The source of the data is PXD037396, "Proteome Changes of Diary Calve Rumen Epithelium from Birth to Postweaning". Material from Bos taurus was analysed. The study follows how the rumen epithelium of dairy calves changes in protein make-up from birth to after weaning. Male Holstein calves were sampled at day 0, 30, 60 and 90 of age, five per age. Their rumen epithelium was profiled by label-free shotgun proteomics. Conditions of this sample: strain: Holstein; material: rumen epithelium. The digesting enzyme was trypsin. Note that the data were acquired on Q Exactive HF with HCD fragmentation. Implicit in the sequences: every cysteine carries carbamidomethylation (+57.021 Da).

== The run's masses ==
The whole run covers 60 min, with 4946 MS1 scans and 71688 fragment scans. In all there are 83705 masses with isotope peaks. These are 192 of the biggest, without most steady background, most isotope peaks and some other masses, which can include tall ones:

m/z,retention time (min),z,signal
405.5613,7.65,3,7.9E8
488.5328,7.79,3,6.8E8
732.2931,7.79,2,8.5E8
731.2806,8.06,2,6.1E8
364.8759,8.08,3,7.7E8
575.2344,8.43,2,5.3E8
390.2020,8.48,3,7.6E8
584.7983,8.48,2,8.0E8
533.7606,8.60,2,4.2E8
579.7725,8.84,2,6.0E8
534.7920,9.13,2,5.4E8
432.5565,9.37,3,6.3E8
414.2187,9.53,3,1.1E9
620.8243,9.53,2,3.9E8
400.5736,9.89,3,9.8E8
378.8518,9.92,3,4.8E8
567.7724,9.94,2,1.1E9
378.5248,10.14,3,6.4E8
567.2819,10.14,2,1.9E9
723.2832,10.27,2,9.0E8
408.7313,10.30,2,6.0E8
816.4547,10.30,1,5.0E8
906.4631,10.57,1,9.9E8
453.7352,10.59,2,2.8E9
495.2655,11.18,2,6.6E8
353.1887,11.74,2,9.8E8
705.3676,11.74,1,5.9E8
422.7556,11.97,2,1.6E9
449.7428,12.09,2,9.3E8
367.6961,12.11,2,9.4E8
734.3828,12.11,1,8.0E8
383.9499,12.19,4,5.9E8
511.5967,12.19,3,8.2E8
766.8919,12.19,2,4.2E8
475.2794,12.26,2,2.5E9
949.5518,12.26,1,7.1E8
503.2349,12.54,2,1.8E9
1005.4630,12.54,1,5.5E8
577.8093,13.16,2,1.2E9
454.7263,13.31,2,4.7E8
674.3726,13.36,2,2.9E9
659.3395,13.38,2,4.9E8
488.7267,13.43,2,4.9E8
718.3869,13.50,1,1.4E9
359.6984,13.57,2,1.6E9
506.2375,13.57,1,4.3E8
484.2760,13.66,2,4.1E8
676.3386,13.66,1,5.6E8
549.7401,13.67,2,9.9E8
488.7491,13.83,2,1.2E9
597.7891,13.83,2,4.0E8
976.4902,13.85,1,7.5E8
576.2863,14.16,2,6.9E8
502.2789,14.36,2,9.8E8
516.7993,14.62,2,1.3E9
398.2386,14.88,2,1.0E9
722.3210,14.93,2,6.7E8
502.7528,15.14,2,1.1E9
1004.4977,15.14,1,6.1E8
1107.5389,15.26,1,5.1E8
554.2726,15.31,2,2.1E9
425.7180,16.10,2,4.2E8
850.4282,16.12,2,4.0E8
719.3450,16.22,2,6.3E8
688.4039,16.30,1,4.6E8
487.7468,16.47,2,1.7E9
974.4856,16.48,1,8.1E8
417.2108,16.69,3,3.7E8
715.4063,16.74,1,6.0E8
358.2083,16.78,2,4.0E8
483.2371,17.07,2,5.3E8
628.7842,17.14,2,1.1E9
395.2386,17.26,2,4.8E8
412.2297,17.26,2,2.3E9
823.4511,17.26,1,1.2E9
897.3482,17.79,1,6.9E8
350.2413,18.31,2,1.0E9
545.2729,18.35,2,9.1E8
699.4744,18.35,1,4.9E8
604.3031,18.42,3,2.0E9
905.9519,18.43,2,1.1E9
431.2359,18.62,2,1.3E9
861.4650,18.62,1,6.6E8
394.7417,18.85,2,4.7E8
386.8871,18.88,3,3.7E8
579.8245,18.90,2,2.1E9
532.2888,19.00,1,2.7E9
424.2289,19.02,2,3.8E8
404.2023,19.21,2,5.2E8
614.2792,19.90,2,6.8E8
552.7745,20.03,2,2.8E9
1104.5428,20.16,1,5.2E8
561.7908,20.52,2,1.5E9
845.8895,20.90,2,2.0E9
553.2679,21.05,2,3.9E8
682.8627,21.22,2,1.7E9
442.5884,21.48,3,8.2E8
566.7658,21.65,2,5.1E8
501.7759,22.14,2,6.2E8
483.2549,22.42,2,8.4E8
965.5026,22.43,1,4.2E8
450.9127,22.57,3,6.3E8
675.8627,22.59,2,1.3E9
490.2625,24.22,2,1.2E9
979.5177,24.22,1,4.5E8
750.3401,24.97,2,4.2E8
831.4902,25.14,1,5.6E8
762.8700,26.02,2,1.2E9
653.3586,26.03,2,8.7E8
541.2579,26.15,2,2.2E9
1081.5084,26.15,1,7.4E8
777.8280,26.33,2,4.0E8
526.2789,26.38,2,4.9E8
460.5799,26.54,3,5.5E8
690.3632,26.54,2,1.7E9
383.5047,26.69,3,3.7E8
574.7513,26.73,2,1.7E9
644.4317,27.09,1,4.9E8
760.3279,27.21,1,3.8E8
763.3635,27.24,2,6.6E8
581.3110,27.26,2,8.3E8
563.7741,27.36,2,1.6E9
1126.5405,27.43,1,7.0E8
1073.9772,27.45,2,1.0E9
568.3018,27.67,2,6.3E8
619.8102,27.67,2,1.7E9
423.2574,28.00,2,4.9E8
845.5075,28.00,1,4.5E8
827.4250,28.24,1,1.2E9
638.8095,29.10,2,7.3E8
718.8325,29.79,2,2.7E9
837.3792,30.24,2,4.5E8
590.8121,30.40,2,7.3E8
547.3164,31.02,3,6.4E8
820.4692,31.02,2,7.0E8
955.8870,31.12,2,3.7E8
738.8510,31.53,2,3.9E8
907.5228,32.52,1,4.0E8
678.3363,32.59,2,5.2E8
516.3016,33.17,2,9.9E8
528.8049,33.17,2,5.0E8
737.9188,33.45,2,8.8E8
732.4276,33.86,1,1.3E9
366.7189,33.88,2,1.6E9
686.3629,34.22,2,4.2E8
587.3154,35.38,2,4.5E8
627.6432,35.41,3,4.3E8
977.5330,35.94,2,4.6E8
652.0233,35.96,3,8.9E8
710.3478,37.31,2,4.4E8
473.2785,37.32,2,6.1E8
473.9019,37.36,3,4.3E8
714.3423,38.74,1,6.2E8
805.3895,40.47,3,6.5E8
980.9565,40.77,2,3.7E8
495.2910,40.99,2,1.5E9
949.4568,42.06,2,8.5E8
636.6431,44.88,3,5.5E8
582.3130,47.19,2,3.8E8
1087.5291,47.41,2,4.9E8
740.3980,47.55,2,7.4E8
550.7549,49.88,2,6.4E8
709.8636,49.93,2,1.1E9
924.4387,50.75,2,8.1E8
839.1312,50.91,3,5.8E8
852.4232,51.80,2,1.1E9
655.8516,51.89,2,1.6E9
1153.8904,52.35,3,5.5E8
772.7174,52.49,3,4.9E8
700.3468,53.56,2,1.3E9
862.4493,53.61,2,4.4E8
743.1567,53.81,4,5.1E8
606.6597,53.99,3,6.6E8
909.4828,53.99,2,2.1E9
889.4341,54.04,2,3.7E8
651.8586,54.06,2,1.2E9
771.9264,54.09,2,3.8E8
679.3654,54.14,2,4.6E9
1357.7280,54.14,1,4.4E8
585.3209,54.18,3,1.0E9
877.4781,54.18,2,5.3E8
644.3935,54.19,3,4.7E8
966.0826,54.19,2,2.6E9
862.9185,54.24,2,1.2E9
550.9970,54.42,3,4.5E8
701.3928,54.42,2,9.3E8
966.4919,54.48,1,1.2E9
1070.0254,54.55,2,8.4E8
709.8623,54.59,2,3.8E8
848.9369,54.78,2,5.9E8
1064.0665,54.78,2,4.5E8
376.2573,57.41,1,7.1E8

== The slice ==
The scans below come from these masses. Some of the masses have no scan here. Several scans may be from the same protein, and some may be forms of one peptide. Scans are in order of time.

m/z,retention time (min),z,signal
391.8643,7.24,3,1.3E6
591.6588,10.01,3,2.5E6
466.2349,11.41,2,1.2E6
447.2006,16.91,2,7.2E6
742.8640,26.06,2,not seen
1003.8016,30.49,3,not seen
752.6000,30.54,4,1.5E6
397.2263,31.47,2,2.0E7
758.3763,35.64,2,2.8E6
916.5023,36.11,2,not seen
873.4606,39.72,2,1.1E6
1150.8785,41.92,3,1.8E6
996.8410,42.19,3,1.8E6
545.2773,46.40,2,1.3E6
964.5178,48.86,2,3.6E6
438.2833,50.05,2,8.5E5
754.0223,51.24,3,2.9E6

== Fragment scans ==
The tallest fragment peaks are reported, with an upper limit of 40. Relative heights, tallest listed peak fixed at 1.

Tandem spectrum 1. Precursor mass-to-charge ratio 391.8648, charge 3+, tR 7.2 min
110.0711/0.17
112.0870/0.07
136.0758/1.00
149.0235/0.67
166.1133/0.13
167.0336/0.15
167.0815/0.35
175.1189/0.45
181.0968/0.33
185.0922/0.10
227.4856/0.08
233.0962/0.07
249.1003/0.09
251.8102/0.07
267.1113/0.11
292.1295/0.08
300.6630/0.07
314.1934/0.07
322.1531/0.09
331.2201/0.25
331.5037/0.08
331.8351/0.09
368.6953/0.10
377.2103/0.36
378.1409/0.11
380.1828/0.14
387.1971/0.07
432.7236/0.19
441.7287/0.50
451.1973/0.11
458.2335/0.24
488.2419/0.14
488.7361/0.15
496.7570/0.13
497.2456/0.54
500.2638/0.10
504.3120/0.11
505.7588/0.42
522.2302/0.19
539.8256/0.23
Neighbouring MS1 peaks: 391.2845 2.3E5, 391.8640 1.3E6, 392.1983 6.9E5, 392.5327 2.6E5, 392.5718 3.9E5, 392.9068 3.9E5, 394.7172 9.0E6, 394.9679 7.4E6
Proposed peptide: YQEHVADRR
Assignment confidence: 0.99
From: Scaffold attachment factor B2 (SAFB2, A0AAA9S1Z4)
Peak labels:
110.0711/0.17 = H immonium
112.0870/0.07 = R-NH3 immonium
136.0758/1.00 = Y immonium
149.0235/0.67 = none
166.1133/0.13 = y2++
167.0336/0.15 = none
167.0815/0.35 = none
175.1189/0.45 = y1+
181.0968/0.33 = none
185.0922/0.10 = none
227.4856/0.08 = none
233.0962/0.07 = none
249.1003/0.09 = none
251.8102/0.07 = y6+++
267.1113/0.11 = none
292.1295/0.08 = b2+
300.6630/0.07 = none
314.1934/0.07 = y2-NH3+
322.1531/0.09 = none
331.2201/0.25 = y2+
331.5037/0.08 = none
331.8351/0.09 = none
368.6953/0.10 = y6-NH3++
377.2103/0.36 = y6++
378.1409/0.11 = none
380.1828/0.14 = none
387.1971/0.07 = none
432.7236/0.19 = y7-H2O++
441.7287/0.50 = y7++
451.1973/0.11 = none
458.2335/0.24 = none
488.2419/0.14 = none
488.7361/0.15 = none
496.7570/0.13 = y8-H2O++
497.2456/0.54 = y8-NH3++
500.2638/0.10 = y4-NH3+
504.3120/0.11 = none
505.7588/0.42 = y8++
522.2302/0.19 = none
539.8256/0.23 = none

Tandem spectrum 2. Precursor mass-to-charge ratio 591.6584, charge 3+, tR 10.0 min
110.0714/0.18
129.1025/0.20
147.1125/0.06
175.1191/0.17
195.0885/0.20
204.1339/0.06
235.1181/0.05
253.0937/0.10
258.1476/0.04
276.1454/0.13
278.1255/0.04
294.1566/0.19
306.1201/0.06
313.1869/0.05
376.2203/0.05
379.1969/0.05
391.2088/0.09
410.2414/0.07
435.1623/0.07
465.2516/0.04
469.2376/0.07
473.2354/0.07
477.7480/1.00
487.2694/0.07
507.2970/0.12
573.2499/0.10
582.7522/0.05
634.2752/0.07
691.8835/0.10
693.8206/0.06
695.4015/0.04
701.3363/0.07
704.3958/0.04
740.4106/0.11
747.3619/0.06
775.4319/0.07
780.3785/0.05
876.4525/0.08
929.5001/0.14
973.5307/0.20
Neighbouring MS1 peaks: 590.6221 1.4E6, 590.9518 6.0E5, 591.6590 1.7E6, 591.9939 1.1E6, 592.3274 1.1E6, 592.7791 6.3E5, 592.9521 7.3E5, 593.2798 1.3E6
Proposed peptide: HGVPPPSKPTAGTGITQK
Assignment confidence: 0.90
From: Tyrosine-protein phosphatase non-receptor type 23 (PTPN23, E1BIU7)
Peak labels:
110.0714/0.18 = H immonium
129.1025/0.20 = y1-H2O+
147.1125/0.06 = y1+
175.1191/0.17 = none
195.0885/0.20 = b2+
204.1339/0.06 = none
235.1181/0.05 = none
253.0937/0.10 = none
258.1476/0.04 = y2-NH3+
276.1454/0.13 = b3-H2O+
278.1255/0.04 = none
294.1566/0.19 = b3+
306.1201/0.06 = none
313.1869/0.05 = internal PSK
376.2203/0.05 = y3+
379.1969/0.05 = internal PPPS
391.2088/0.09 = b4+
410.2414/0.07 = internal PPSK
435.1623/0.07 = none
465.2516/0.04 = none
469.2376/0.07 = none
473.2354/0.07 = none
477.7480/1.00 = none
487.2694/0.07 = y10++
507.2970/0.12 = none
573.2499/0.10 = none
582.7522/0.05 = none
634.2752/0.07 = none
691.8835/0.10 = y14++
693.8206/0.06 = none
695.4015/0.04 = none
701.3363/0.07 = none
704.3958/0.04 = y7+
740.4106/0.11 = y15++
747.3619/0.06 = none
775.4319/0.07 = y8+
780.3785/0.05 = none
876.4525/0.08 = none
929.5001/0.14 = none
973.5307/0.20 = y10+

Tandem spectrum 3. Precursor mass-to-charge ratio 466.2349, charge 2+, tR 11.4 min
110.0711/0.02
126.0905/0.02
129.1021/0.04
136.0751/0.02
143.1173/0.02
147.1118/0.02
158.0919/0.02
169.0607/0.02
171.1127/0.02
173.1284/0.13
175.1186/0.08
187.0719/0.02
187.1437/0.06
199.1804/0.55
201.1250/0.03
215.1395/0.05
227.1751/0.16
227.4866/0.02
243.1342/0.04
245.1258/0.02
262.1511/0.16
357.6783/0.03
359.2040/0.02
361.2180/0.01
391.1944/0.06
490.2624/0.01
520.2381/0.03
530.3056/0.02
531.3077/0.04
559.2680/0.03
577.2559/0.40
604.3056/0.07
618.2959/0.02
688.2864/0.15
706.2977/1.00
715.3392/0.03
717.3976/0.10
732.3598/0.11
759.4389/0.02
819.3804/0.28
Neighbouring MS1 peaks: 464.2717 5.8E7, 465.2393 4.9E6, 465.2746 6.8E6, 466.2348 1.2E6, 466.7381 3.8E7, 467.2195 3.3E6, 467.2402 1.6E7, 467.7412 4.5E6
Proposed peptide: LGWSEPSR
Assignment confidence: 0.35
From: Inactive serine/threonine-protein kinase TEX14 (TEX14, F1MJR8), if the peptide is right
Peak labels:
110.0711/0.02 = none
126.0905/0.02 = none
129.1021/0.04 = none
136.0751/0.02 = none
143.1173/0.02 = a2+
147.1118/0.02 = none
158.0919/0.02 = y1-NH3+
169.0607/0.02 = none
171.1127/0.02 = b2+
173.1284/0.13 = none
175.1186/0.08 = y1+
187.0719/0.02 = none
187.1437/0.06 = none
199.1804/0.55 = none
201.1250/0.03 = none
215.1395/0.05 = none
227.1751/0.16 = none
227.4866/0.02 = none
243.1342/0.04 = none
245.1258/0.02 = y2-NH3+
262.1511/0.16 = y2+
357.6783/0.03 = none
359.2040/0.02 = y3+
361.2180/0.01 = none
391.1944/0.06 = none
490.2624/0.01 = none
520.2381/0.03 = none
530.3056/0.02 = none
531.3077/0.04 = none
559.2680/0.03 = none
577.2559/0.40 = none
604.3056/0.07 = none
618.2959/0.02 = none
688.2864/0.15 = none
706.2977/1.00 = none
715.3392/0.03 = none
717.3976/0.10 = none
732.3598/0.11 = none
759.4389/0.02 = none
819.3804/0.28 = none

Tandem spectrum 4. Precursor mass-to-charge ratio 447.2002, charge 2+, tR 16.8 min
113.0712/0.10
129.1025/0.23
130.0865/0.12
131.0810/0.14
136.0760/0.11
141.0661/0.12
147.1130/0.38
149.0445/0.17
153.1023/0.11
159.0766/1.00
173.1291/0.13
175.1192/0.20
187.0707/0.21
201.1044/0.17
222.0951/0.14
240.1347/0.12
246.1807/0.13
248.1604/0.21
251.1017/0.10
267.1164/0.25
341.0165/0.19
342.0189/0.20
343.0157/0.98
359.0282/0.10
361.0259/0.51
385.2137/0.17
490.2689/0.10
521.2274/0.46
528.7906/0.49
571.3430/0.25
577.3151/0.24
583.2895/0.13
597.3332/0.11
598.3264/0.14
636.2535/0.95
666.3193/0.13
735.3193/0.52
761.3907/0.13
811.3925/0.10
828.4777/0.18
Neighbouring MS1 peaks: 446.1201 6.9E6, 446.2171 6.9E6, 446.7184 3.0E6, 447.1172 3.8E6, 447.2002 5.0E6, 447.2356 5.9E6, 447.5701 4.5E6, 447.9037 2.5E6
Proposed peptide: GTVDCWR
Assignment confidence: 0.95
From: ADP/ATP translocase 3 (SLC25A6, P32007) (or a close relative)
Peak labels:
113.0712/0.10 = none
129.1025/0.23 = none
130.0865/0.12 = none
131.0810/0.14 = a2+
136.0760/0.11 = none
141.0661/0.12 = b2-H2O+
147.1130/0.38 = none
149.0445/0.17 = none
153.1023/0.11 = none
159.0766/1.00 = b2+
173.1291/0.13 = none
175.1192/0.20 = y1+
187.0707/0.21 = none
201.1044/0.17 = none
222.0951/0.14 = none
240.1347/0.12 = b3-H2O+
246.1807/0.13 = none
248.1604/0.21 = none
251.1017/0.10 = none
267.1164/0.25 = none
341.0165/0.19 = none
342.0189/0.20 = none
343.0157/0.98 = none
359.0282/0.10 = none
361.0259/0.51 = none
385.2137/0.17 = none
490.2689/0.10 = none
521.2274/0.46 = y3+
528.7906/0.49 = none
571.3430/0.25 = none
577.3151/0.24 = none
583.2895/0.13 = none
597.3332/0.11 = none
598.3264/0.14 = none
636.2535/0.95 = y4+
666.3193/0.13 = none
735.3193/0.52 = y5+
761.3907/0.13 = none
811.3925/0.10 = none
828.4777/0.18 = none

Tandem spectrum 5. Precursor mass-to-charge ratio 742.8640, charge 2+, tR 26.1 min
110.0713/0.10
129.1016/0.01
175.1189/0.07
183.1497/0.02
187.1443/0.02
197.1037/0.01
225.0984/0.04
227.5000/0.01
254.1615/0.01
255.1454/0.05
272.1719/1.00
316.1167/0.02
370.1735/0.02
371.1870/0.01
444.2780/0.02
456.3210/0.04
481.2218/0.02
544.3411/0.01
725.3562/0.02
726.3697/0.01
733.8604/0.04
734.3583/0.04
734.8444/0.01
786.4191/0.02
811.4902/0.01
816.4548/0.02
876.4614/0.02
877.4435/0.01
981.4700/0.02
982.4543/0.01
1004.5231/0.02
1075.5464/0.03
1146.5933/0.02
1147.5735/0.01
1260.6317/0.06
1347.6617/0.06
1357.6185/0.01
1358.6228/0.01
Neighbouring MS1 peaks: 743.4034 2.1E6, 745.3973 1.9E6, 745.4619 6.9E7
Proposed peptide: HSNAAQSLCEIVR
Assignment confidence: 0.99
From: Protein phosphatase 6 regulatory subunit 3 (PPP6R3, A0A3Q1MMR9)
Peak labels:
110.0713/0.10 = H immonium
129.1016/0.01 = none
175.1189/0.07 = y1+
183.1497/0.02 = none
187.1443/0.02 = none
197.1037/0.01 = a2+
225.0984/0.04 = b2+
227.5000/0.01 = none
254.1615/0.01 = none
255.1454/0.05 = none
272.1719/1.00 = none
316.1167/0.02 = none
370.1735/0.02 = none
371.1870/0.01 = none
444.2780/0.02 = none
456.3210/0.04 = none
481.2218/0.02 = b5+
544.3411/0.01 = none
725.3562/0.02 = none
726.3697/0.01 = none
733.8604/0.04 = precursor-H2O++
734.3583/0.04 = precursor-NH3++
734.8444/0.01 = none
786.4191/0.02 = none
811.4902/0.01 = none
816.4548/0.02 = none
876.4614/0.02 = y7+
877.4435/0.01 = none
981.4700/0.02 = none
982.4543/0.01 = none
1004.5231/0.02 = y8+
1075.5464/0.03 = y9+
1146.5933/0.02 = y10+
1147.5735/0.01 = none
1260.6317/0.06 = y11+
1347.6617/0.06 = y12+
1357.6185/0.01 = none
1358.6228/0.01 = none

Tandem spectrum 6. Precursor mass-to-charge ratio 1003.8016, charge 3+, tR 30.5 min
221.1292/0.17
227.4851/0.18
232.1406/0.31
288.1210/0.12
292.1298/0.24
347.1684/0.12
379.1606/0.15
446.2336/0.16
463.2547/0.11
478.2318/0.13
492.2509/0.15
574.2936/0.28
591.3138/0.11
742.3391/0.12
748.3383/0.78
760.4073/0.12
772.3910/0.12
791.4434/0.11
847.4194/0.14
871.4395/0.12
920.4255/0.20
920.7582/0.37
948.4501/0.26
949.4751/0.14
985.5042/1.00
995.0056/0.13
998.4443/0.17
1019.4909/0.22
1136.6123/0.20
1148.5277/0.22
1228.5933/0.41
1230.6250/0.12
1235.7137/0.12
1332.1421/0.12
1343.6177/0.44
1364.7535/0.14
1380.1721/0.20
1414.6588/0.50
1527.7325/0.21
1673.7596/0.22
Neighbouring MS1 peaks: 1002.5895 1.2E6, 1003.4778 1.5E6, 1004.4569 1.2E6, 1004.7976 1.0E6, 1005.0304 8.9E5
Proposed peptide: FTPPPRPQQCMEFDKEATVPCSATGR with an M+2 precursor
Assignment confidence: 0.60
From: Inactive tyrosine-protein kinase 7 (PTK7, A0AAA9SE56), if the peptide is right
Peak labels:
221.1292/0.17 = a2+
227.4851/0.18 = none
232.1406/0.31 = y2+
288.1210/0.12 = none
292.1298/0.24 = none
347.1684/0.12 = none
379.1606/0.15 = none
446.2336/0.16 = none
463.2547/0.11 = none
478.2318/0.13 = none
492.2509/0.15 = none
574.2936/0.28 = none
591.3138/0.11 = none
742.3391/0.12 = none
748.3383/0.78 = y7+
760.4073/0.12 = none
772.3910/0.12 = none
791.4434/0.11 = none
847.4194/0.14 = y8+
871.4395/0.12 = none
920.4255/0.20 = y24+++
920.7582/0.37 = y24+++ M+1
948.4501/0.26 = y9+
949.4751/0.14 = none
985.5042/1.00 = none
995.0056/0.13 = none
998.4443/0.17 = none
1019.4909/0.22 = y10+
1136.6123/0.20 = none
1148.5277/0.22 = y11+
1228.5933/0.41 = none
1230.6250/0.12 = none
1235.7137/0.12 = none
1332.1421/0.12 = none
1343.6177/0.44 = none
1364.7535/0.14 = none
1380.1721/0.20 = none
1414.6588/0.50 = none
1527.7325/0.21 = none
1673.7596/0.22 = none

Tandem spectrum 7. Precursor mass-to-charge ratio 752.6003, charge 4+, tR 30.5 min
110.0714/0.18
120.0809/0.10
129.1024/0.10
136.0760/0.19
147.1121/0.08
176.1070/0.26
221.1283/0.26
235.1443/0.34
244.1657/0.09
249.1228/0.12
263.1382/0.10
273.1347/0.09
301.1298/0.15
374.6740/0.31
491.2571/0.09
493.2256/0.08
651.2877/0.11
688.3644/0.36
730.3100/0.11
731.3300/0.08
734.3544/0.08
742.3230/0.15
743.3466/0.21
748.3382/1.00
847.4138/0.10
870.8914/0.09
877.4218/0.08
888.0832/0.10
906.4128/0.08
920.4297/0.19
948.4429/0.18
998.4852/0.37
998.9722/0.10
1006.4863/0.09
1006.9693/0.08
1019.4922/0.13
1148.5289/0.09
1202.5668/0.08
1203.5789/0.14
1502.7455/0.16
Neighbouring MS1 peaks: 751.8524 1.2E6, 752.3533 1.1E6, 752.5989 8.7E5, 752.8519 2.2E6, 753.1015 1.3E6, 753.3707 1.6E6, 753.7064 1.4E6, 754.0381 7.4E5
Proposed peptide: FTPPPRPQQCMEFDKEATVPCSATGR
Assignment confidence: 0.90
From: Inactive tyrosine-protein kinase 7 (PTK7, A0AAA9SE56)
Peak labels:
110.0714/0.18 = none
120.0809/0.10 = F immonium
129.1024/0.10 = none
136.0760/0.19 = none
147.1121/0.08 = none
176.1070/0.26 = none
221.1283/0.26 = a2+
235.1443/0.34 = none
244.1657/0.09 = none
249.1228/0.12 = b2+
263.1382/0.10 = none
273.1347/0.09 = none
301.1298/0.15 = none
374.6740/0.31 = y7++
491.2571/0.09 = y5+
493.2256/0.08 = none
651.2877/0.11 = y6+
688.3644/0.36 = none
730.3100/0.11 = none
731.3300/0.08 = none
734.3544/0.08 = none
742.3230/0.15 = none
743.3466/0.21 = none
748.3382/1.00 = y7+
847.4138/0.10 = y8+
870.8914/0.09 = none
877.4218/0.08 = none
888.0832/0.10 = y23+++
906.4128/0.08 = none
920.4297/0.19 = y24+++
948.4429/0.18 = none
998.4852/0.37 = none
998.9722/0.10 = none
1006.4863/0.09 = none
1006.9693/0.08 = none
1019.4922/0.13 = y10+
1148.5289/0.09 = y11+
1202.5668/0.08 = none
1203.5789/0.14 = none
1502.7455/0.16 = none

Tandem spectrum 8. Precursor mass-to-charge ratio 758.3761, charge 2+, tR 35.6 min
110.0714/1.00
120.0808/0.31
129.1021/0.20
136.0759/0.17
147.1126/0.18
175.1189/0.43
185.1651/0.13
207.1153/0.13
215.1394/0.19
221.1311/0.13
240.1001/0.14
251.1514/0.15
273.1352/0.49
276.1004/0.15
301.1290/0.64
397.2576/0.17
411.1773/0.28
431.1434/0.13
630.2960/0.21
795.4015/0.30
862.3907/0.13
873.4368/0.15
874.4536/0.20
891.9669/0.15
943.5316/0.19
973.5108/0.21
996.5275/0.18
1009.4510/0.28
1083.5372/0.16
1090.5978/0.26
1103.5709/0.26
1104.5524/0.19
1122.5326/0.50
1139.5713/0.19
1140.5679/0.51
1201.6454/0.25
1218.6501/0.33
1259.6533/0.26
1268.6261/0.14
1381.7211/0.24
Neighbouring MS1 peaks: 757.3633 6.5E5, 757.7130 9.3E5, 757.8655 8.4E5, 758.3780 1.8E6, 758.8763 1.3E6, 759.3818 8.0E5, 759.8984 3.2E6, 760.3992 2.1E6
Proposed peptide: FTQGSSLSFTAVDR
Assignment confidence: 0.60
From: Inactive tyrosine-protein kinase 7 (PTK7, A0AAA9SE56), if the peptide is right
Peak labels:
110.0714/1.00 = none
120.0808/0.31 = F immonium
129.1021/0.20 = none
136.0759/0.17 = none
147.1126/0.18 = none
175.1189/0.43 = y1+
185.1651/0.13 = none
207.1153/0.13 = none
215.1394/0.19 = none
221.1311/0.13 = a2+
240.1001/0.14 = none
251.1514/0.15 = none
273.1352/0.49 = none
276.1004/0.15 = none
301.1290/0.64 = none
397.2576/0.17 = none
411.1773/0.28 = none
431.1434/0.13 = none
630.2960/0.21 = none
795.4015/0.30 = y7+
862.3907/0.13 = none
873.4368/0.15 = none
874.4536/0.20 = none
891.9669/0.15 = none
943.5316/0.19 = none
973.5108/0.21 = none
996.5275/0.18 = none
1009.4510/0.28 = none
1083.5372/0.16 = none
1090.5978/0.26 = none
1103.5709/0.26 = none
1104.5524/0.19 = none
1122.5326/0.50 = y11-NH3+
1139.5713/0.19 = y11+
1140.5679/0.51 = none
1201.6454/0.25 = none
1218.6501/0.33 = none
1259.6533/0.26 = none
1268.6261/0.14 = none
1381.7211/0.24 = none

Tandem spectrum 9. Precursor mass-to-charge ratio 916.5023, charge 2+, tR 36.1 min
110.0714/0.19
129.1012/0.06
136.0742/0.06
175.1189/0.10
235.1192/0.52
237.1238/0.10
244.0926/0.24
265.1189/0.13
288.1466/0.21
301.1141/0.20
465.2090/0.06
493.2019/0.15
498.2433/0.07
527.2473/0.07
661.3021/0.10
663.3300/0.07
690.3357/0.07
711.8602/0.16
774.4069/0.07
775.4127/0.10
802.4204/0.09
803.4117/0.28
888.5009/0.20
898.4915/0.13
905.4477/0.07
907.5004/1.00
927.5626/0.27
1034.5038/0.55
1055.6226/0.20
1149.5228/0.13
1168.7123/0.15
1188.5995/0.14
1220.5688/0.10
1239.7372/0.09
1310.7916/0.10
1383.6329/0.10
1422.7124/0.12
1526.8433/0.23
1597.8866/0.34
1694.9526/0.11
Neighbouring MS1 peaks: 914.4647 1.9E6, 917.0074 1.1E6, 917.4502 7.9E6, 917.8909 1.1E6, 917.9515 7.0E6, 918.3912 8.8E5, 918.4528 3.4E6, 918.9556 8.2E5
Proposed peptide: HPASEAAIQPLTQVTLR
Assignment confidence: 0.99
From: Inactive tyrosine-protein kinase 7 (PTK7, A0AAA9SE56)
Peak labels:
110.0714/0.19 = H immonium
129.1012/0.06 = none
136.0742/0.06 = none
175.1189/0.10 = y1+
235.1192/0.52 = b2+
237.1238/0.10 = none
244.0926/0.24 = none
265.1189/0.13 = none
288.1466/0.21 = b3-H2O+
301.1141/0.20 = none
465.2090/0.06 = none
493.2019/0.15 = none
498.2433/0.07 = none
527.2473/0.07 = internal PASEAA
661.3021/0.10 = none
663.3300/0.07 = none
690.3357/0.07 = none
711.8602/0.16 = none
774.4069/0.07 = none
775.4127/0.10 = none
802.4204/0.09 = none
803.4117/0.28 = none
888.5009/0.20 = none
898.4915/0.13 = none
905.4477/0.07 = b9+
907.5004/1.00 = precursor-H2O++
927.5626/0.27 = y8+
1034.5038/0.55 = none
1055.6226/0.20 = y9+
1149.5228/0.13 = none
1168.7123/0.15 = y10+
1188.5995/0.14 = none
1220.5688/0.10 = none
1239.7372/0.09 = y11+
1310.7916/0.10 = y12+
1383.6329/0.10 = none
1422.7124/0.12 = none
1526.8433/0.23 = y14+
1597.8866/0.34 = y15+
1694.9526/0.11 = y16+

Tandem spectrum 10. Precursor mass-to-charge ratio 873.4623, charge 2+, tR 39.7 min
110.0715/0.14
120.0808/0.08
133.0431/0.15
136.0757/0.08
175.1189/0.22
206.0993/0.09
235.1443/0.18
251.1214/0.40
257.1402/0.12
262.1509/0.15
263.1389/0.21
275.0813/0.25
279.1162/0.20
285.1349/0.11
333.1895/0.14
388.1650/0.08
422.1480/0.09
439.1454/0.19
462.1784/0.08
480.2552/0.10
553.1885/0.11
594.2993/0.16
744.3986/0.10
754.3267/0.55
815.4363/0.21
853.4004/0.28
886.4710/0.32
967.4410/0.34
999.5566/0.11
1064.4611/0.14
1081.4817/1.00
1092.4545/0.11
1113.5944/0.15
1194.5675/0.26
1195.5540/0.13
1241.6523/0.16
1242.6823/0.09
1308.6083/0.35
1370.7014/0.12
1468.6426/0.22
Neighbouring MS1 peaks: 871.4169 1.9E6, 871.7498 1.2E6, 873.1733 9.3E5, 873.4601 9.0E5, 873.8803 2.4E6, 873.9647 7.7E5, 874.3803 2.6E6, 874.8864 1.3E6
Proposed peptide: VYLEQNLAAQDNVLR
Assignment confidence: 0.99
From: Tyrosine-protein phosphatase non-receptor type 23 (PTPN23, E1BIU7)
Peak labels:
110.0715/0.14 = none
120.0808/0.08 = none
133.0431/0.15 = none
136.0757/0.08 = Y immonium
175.1189/0.22 = y1+
206.0993/0.09 = none
235.1443/0.18 = a2+
251.1214/0.40 = none
257.1402/0.12 = none
262.1509/0.15 = none
263.1389/0.21 = b2+
275.0813/0.25 = none
279.1162/0.20 = none
285.1349/0.11 = none
333.1895/0.14 = none
388.1650/0.08 = none
422.1480/0.09 = none
439.1454/0.19 = none
462.1784/0.08 = none
480.2552/0.10 = none
553.1885/0.11 = none
594.2993/0.16 = none
744.3986/0.10 = y6+
754.3267/0.55 = none
815.4363/0.21 = y7+
853.4004/0.28 = none
886.4710/0.32 = y8+
967.4410/0.34 = none
999.5566/0.11 = y9+
1064.4611/0.14 = none
1081.4817/1.00 = none
1092.4545/0.11 = none
1113.5944/0.15 = y10+
1194.5675/0.26 = none
1195.5540/0.13 = none
1241.6523/0.16 = y11+
1242.6823/0.09 = none
1308.6083/0.35 = none
1370.7014/0.12 = y12+
1468.6426/0.22 = none

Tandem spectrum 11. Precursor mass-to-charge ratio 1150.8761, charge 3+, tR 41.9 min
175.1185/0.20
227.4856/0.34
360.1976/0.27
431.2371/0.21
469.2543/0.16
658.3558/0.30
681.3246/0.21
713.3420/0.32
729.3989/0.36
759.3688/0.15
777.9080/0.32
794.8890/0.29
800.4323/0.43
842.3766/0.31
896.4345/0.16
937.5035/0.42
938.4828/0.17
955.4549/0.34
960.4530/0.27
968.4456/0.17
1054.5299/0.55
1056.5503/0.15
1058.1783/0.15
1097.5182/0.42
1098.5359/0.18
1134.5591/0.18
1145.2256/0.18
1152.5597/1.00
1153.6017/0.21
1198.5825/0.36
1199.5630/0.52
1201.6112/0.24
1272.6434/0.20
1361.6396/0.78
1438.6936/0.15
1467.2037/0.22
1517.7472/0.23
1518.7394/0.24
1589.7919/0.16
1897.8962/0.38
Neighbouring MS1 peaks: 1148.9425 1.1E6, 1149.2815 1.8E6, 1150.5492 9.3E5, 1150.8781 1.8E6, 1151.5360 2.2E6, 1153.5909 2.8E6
Proposed peptide: VYQQGHELVFASTAESDAGVYTCHAANLAGQR
Assignment confidence: 0.99
From: Inactive tyrosine-protein kinase 7 (PTK7, A0AAA9SE56)
Peak labels:
175.1185/0.20 = y1+
227.4856/0.34 = none
360.1976/0.27 = y3+
431.2371/0.21 = y4+
469.2543/0.16 = y9++
658.3558/0.30 = y6+
681.3246/0.21 = y12++
713.3420/0.32 = b6+
729.3989/0.36 = y7+
759.3688/0.15 = y14++
777.9080/0.32 = none
794.8890/0.29 = y15++
800.4323/0.43 = y8+
842.3766/0.31 = b7+
896.4345/0.16 = none
937.5035/0.42 = y9+
938.4828/0.17 = none
955.4549/0.34 = b8+
960.4530/0.27 = y18++
968.4456/0.17 = none
1054.5299/0.55 = b9+
1056.5503/0.15 = none
1058.1783/0.15 = none
1097.5182/0.42 = y10+
1098.5359/0.18 = none
1134.5591/0.18 = none
1145.2256/0.18 = none
1152.5597/1.00 = none
1153.6017/0.21 = none
1198.5825/0.36 = y11+
1199.5630/0.52 = none
1201.6112/0.24 = b10+
1272.6434/0.20 = b11+
1361.6396/0.78 = y12+
1438.6936/0.15 = none
1467.2037/0.22 = none
1517.7472/0.23 = y14+
1518.7394/0.24 = y14+ M+1
1589.7919/0.16 = none
1897.8962/0.38 = none

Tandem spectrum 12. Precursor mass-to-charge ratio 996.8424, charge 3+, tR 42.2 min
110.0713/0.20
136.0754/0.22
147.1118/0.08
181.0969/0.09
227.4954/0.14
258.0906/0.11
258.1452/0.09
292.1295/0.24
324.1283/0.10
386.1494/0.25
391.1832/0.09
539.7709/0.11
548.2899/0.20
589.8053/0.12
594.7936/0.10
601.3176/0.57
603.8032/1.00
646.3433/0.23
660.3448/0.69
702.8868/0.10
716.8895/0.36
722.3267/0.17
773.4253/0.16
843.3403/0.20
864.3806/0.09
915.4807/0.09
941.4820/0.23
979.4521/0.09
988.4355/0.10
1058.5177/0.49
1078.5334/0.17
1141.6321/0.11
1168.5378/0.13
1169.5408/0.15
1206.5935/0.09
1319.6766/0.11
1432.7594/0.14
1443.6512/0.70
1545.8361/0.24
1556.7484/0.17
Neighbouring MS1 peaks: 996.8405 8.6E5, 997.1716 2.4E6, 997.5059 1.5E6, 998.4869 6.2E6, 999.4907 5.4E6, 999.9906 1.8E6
Proposed peptide: YQIHTGLQHQIILPCQPSCIPLDEK
Assignment confidence: 0.90
From: ARSB protein (ARSB, A6QLZ3)
Peak labels:
110.0713/0.20 = H immonium
136.0754/0.22 = Y immonium
147.1118/0.08 = y1+
181.0969/0.09 = none
227.4954/0.14 = none
258.0906/0.11 = internal PC
258.1452/0.09 = y2-H2O+
292.1295/0.24 = b2+
324.1283/0.10 = none
386.1494/0.25 = internal PCQ
391.1832/0.09 = y3+
539.7709/0.11 = b9++
548.2899/0.20 = none
589.8053/0.12 = none
594.7936/0.10 = b10-H2O++
601.3176/0.57 = y5+
603.8032/1.00 = b10++
646.3433/0.23 = none
660.3448/0.69 = b11++
702.8868/0.10 = none
716.8895/0.36 = b12++
722.3267/0.17 = y12++
773.4253/0.16 = b13++
843.3403/0.20 = none
864.3806/0.09 = none
915.4807/0.09 = none
941.4820/0.23 = b8+
979.4521/0.09 = none
988.4355/0.10 = none
1058.5177/0.49 = y9+
1078.5334/0.17 = b9+
1141.6321/0.11 = none
1168.5378/0.13 = y10-H2O+
1169.5408/0.15 = y10-NH3+
1206.5935/0.09 = b10+
1319.6766/0.11 = b11+
1432.7594/0.14 = b12+
1443.6512/0.70 = y12+
1545.8361/0.24 = b13+
1556.7484/0.17 = y13+

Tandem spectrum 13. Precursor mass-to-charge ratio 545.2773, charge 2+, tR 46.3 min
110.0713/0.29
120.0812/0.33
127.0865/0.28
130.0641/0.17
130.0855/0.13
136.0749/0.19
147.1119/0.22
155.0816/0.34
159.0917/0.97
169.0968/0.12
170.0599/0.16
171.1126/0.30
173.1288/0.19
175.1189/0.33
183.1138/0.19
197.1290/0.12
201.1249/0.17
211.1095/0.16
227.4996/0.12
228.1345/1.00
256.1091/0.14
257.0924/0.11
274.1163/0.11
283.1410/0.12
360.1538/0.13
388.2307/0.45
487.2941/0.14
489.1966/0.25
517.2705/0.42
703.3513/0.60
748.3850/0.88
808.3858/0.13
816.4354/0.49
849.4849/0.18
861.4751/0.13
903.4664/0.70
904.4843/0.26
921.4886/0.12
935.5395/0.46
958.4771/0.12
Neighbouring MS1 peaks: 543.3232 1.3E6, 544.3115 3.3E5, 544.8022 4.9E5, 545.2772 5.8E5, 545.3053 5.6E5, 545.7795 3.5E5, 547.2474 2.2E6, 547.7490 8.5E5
Proposed peptide: WSLWEGGVR
Assignment confidence: 0.99
From: ARSB protein (ARSB, A6QLZ3)
Peak labels:
110.0713/0.29 = none
120.0812/0.33 = none
127.0865/0.28 = none
130.0641/0.17 = none
130.0855/0.13 = none
136.0749/0.19 = none
147.1119/0.22 = none
155.0816/0.34 = none
159.0917/0.97 = W immonium
169.0968/0.12 = none
170.0599/0.16 = none
171.1126/0.30 = none
173.1288/0.19 = none
175.1189/0.33 = y1+
183.1138/0.19 = none
197.1290/0.12 = none
201.1249/0.17 = none
211.1095/0.16 = none
227.4996/0.12 = none
228.1345/1.00 = none
256.1091/0.14 = b2-H2O+
257.0924/0.11 = none
274.1163/0.11 = b2+
283.1410/0.12 = none
360.1538/0.13 = none
388.2307/0.45 = y4+
487.2941/0.14 = none
489.1966/0.25 = none
517.2705/0.42 = y5+
703.3513/0.60 = y6+
748.3850/0.88 = none
808.3858/0.13 = none
816.4354/0.49 = y7+
849.4849/0.18 = none
861.4751/0.13 = none
903.4664/0.70 = y8+
904.4843/0.26 = none
921.4886/0.12 = none
935.5395/0.46 = none
958.4771/0.12 = none

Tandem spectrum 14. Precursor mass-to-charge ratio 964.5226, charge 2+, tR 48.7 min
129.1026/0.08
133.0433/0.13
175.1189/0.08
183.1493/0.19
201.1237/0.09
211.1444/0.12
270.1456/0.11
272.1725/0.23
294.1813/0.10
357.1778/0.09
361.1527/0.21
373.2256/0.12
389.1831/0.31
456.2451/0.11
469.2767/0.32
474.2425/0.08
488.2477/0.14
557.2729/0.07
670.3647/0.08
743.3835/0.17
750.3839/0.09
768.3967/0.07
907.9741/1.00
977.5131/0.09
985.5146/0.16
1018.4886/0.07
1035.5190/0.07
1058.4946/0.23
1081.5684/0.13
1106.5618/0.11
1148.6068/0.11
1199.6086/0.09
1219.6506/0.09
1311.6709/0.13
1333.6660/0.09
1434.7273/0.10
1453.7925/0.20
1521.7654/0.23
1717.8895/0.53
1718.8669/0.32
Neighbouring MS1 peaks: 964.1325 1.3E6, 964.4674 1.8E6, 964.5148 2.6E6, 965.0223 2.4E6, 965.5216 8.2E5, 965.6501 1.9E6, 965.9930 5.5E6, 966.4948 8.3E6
Proposed peptide: IPPVSTNLENLYLQGNR
Assignment confidence: 0.90
From: Fibromodulin (FMOD, P13605)
Peak labels:
129.1026/0.08 = none
133.0433/0.13 = none
175.1189/0.08 = y1+
183.1493/0.19 = a2+
201.1237/0.09 = none
211.1444/0.12 = b2+
270.1456/0.11 = none
272.1725/0.23 = none
294.1813/0.10 = internal PPV
357.1778/0.09 = internal NLE
361.1527/0.21 = none
373.2256/0.12 = none
389.1831/0.31 = none
456.2451/0.11 = none
469.2767/0.32 = none
474.2425/0.08 = y4+
488.2477/0.14 = none
557.2729/0.07 = none
670.3647/0.08 = none
743.3835/0.17 = none
750.3839/0.09 = y6+
768.3967/0.07 = none
907.9741/1.00 = y16++
977.5131/0.09 = y8+
985.5146/0.16 = none
1018.4886/0.07 = none
1035.5190/0.07 = none
1058.4946/0.23 = none
1081.5684/0.13 = none
1106.5618/0.11 = y9+
1148.6068/0.11 = none
1199.6086/0.09 = none
1219.6506/0.09 = y10+
1311.6709/0.13 = none
1333.6660/0.09 = none
1434.7273/0.10 = y12+
1453.7925/0.20 = none
1521.7654/0.23 = y13+
1717.8895/0.53 = y15+
1718.8669/0.32 = none

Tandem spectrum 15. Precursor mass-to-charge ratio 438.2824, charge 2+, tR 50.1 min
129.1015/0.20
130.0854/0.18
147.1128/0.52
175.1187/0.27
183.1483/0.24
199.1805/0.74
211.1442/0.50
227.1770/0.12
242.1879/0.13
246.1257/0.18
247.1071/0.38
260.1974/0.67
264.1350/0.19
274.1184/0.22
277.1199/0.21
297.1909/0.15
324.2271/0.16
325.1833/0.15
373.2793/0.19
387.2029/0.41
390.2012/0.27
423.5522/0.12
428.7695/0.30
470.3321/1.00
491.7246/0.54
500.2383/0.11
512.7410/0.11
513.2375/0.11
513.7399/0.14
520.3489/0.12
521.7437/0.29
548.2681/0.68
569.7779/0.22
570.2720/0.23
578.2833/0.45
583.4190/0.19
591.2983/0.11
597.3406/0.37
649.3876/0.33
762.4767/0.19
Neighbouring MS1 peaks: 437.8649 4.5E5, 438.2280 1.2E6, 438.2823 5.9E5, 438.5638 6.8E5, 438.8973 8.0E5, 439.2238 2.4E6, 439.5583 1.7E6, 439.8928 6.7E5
Proposed peptide: LIEFLLK
Assignment confidence: 0.90
Could also be: LLEFLIK (0.10)
From: Protein phosphatase 6 regulatory subunit 3 (PPP6R3, A0A3Q1MMR9)
Peak labels for the leading candidate:
129.1015/0.20 = y1-H2O+
130.0854/0.18 = y1-NH3+
147.1128/0.52 = y1+
175.1187/0.27 = none
183.1483/0.24 = none
199.1805/0.74 = a2+
211.1442/0.50 = none
227.1770/0.12 = b2+
242.1879/0.13 = y2-H2O+
246.1257/0.18 = none
247.1071/0.38 = none
260.1974/0.67 = y2+
264.1350/0.19 = none
274.1184/0.22 = none
277.1199/0.21 = none
297.1909/0.15 = none
324.2271/0.16 = none
325.1833/0.15 = none
373.2793/0.19 = y3+
387.2029/0.41 = none
390.2012/0.27 = internal IEF
423.5522/0.12 = none
428.7695/0.30 = none
470.3321/1.00 = none
491.7246/0.54 = none
500.2383/0.11 = none
512.7410/0.11 = none
513.2375/0.11 = none
513.7399/0.14 = none
520.3489/0.12 = y4+
521.7437/0.29 = none
548.2681/0.68 = none
569.7779/0.22 = none
570.2720/0.23 = none
578.2833/0.45 = none
583.4190/0.19 = none
591.2983/0.11 = none
597.3406/0.37 = none
649.3876/0.33 = y5+
762.4767/0.19 = y6+

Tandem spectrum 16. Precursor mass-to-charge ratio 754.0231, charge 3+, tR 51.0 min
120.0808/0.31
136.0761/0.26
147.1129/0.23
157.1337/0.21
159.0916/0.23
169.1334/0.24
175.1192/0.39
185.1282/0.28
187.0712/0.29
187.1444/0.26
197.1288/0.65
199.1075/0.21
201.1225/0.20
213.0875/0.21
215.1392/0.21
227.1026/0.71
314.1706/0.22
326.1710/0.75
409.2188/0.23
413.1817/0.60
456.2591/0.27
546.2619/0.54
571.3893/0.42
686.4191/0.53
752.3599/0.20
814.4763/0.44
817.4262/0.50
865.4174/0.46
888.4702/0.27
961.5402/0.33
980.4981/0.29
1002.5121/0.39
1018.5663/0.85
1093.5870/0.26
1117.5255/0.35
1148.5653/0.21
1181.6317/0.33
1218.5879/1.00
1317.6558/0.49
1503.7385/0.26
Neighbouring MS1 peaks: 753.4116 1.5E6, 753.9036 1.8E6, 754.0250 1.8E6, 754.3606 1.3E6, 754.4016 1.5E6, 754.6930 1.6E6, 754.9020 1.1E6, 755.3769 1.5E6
Proposed peptide: ADGSSLPEWVTDNAGTLHFSR
Assignment confidence: 0.99
From: Inactive tyrosine-protein kinase 7 (PTK7, A0AAA9SE56)
Peak labels:
120.0808/0.31 = F immonium
136.0761/0.26 = none
147.1129/0.23 = none
157.1337/0.21 = none
159.0916/0.23 = W immonium
169.1334/0.24 = none
175.1192/0.39 = y1+
185.1282/0.28 = none
187.0712/0.29 = b2+
187.1444/0.26 = none
197.1288/0.65 = none
199.1075/0.21 = none
201.1225/0.20 = none
213.0875/0.21 = none
215.1392/0.21 = none
227.1026/0.71 = none
314.1706/0.22 = none
326.1710/0.75 = none
409.2188/0.23 = y3+
413.1817/0.60 = internal PEW
456.2591/0.27 = none
546.2619/0.54 = none
571.3893/0.42 = none
686.4191/0.53 = none
752.3599/0.20 = none
814.4763/0.44 = none
817.4262/0.50 = y7+
865.4174/0.46 = y15++
888.4702/0.27 = y8+
961.5402/0.33 = none
980.4981/0.29 = none
1002.5121/0.39 = y9+
1018.5663/0.85 = none
1093.5870/0.26 = none
1117.5255/0.35 = none
1148.5653/0.21 = none
1181.6317/0.33 = none
1218.5879/1.00 = y11+
1317.6558/0.49 = y12+
1503.7385/0.26 = y13+

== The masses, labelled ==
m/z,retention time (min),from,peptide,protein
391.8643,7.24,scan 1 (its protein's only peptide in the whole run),YQEHVADRR,SAFB2 (rests on one peptide)
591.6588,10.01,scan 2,HGVPPPSKPTAGTGITQK,PTPN23
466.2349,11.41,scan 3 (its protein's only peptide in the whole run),LGWSEPSR (only a guess),"TEX14, if the peptide is right (rests on one peptide)"
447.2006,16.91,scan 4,GTVDCWR,SLC25A6 (or a close relative)
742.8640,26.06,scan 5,HSNAAQSLCEIVR,PPP6R3
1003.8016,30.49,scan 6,FTPPPRPQQCMEFDKEATVPCSATGR with an M+2 precursor (uncertain),"PTK7, if the peptide is right"
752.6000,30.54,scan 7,FTPPPRPQQCMEFDKEATVPCSATGR,PTK7
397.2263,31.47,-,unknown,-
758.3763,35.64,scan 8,FTQGSSLSFTAVDR (uncertain),"PTK7, if the peptide is right"
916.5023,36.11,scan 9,HPASEAAIQPLTQVTLR,PTK7
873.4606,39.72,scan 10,VYLEQNLAAQDNVLR,PTPN23
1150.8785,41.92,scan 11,VYQQGHELVFASTAESDAGVYTCHAANLAGQR,PTK7
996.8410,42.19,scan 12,YQIHTGLQHQIILPCQPSCIPLDEK,ARSB
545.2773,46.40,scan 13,WSLWEGGVR,ARSB
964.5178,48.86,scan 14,IPPVSTNLENLYLQGNR,FMOD
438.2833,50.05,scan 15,LIEFLLK,PPP6R3
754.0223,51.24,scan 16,ADGSSLPEWVTDNAGTLHFSR,PTK7

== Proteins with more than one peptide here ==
- Scans 2 and 10: 2 peptides of Tyrosine-protein phosphatase non-receptor type 23 (PTPN23, E1BIU7). These scans cover residues 614-628 and 1441-1458 of its 1617 residues.
- Scans 5 and 15: 2 peptides of Protein phosphatase 6 regulatory subunit 3 (PPP6R3, A0A3Q1MMR9). These scans cover residues 44-50 and 208-220 of its 879 residues.
- Scans 7, 9, 11 and 16: 4 peptides of Inactive tyrosine-protein kinase 7 (PTK7, A0AAA9SE56). These scans cover residues 139-155, 375-406, 510-535 and 545-565 of its 1076 residues. Scans 6 and 8 may belong here too.
- Scans 12 and 13: 2 peptides of ARSB protein (ARSB, A6QLZ3). These scans cover residues 103-127 and 319-327 of its 533 residues.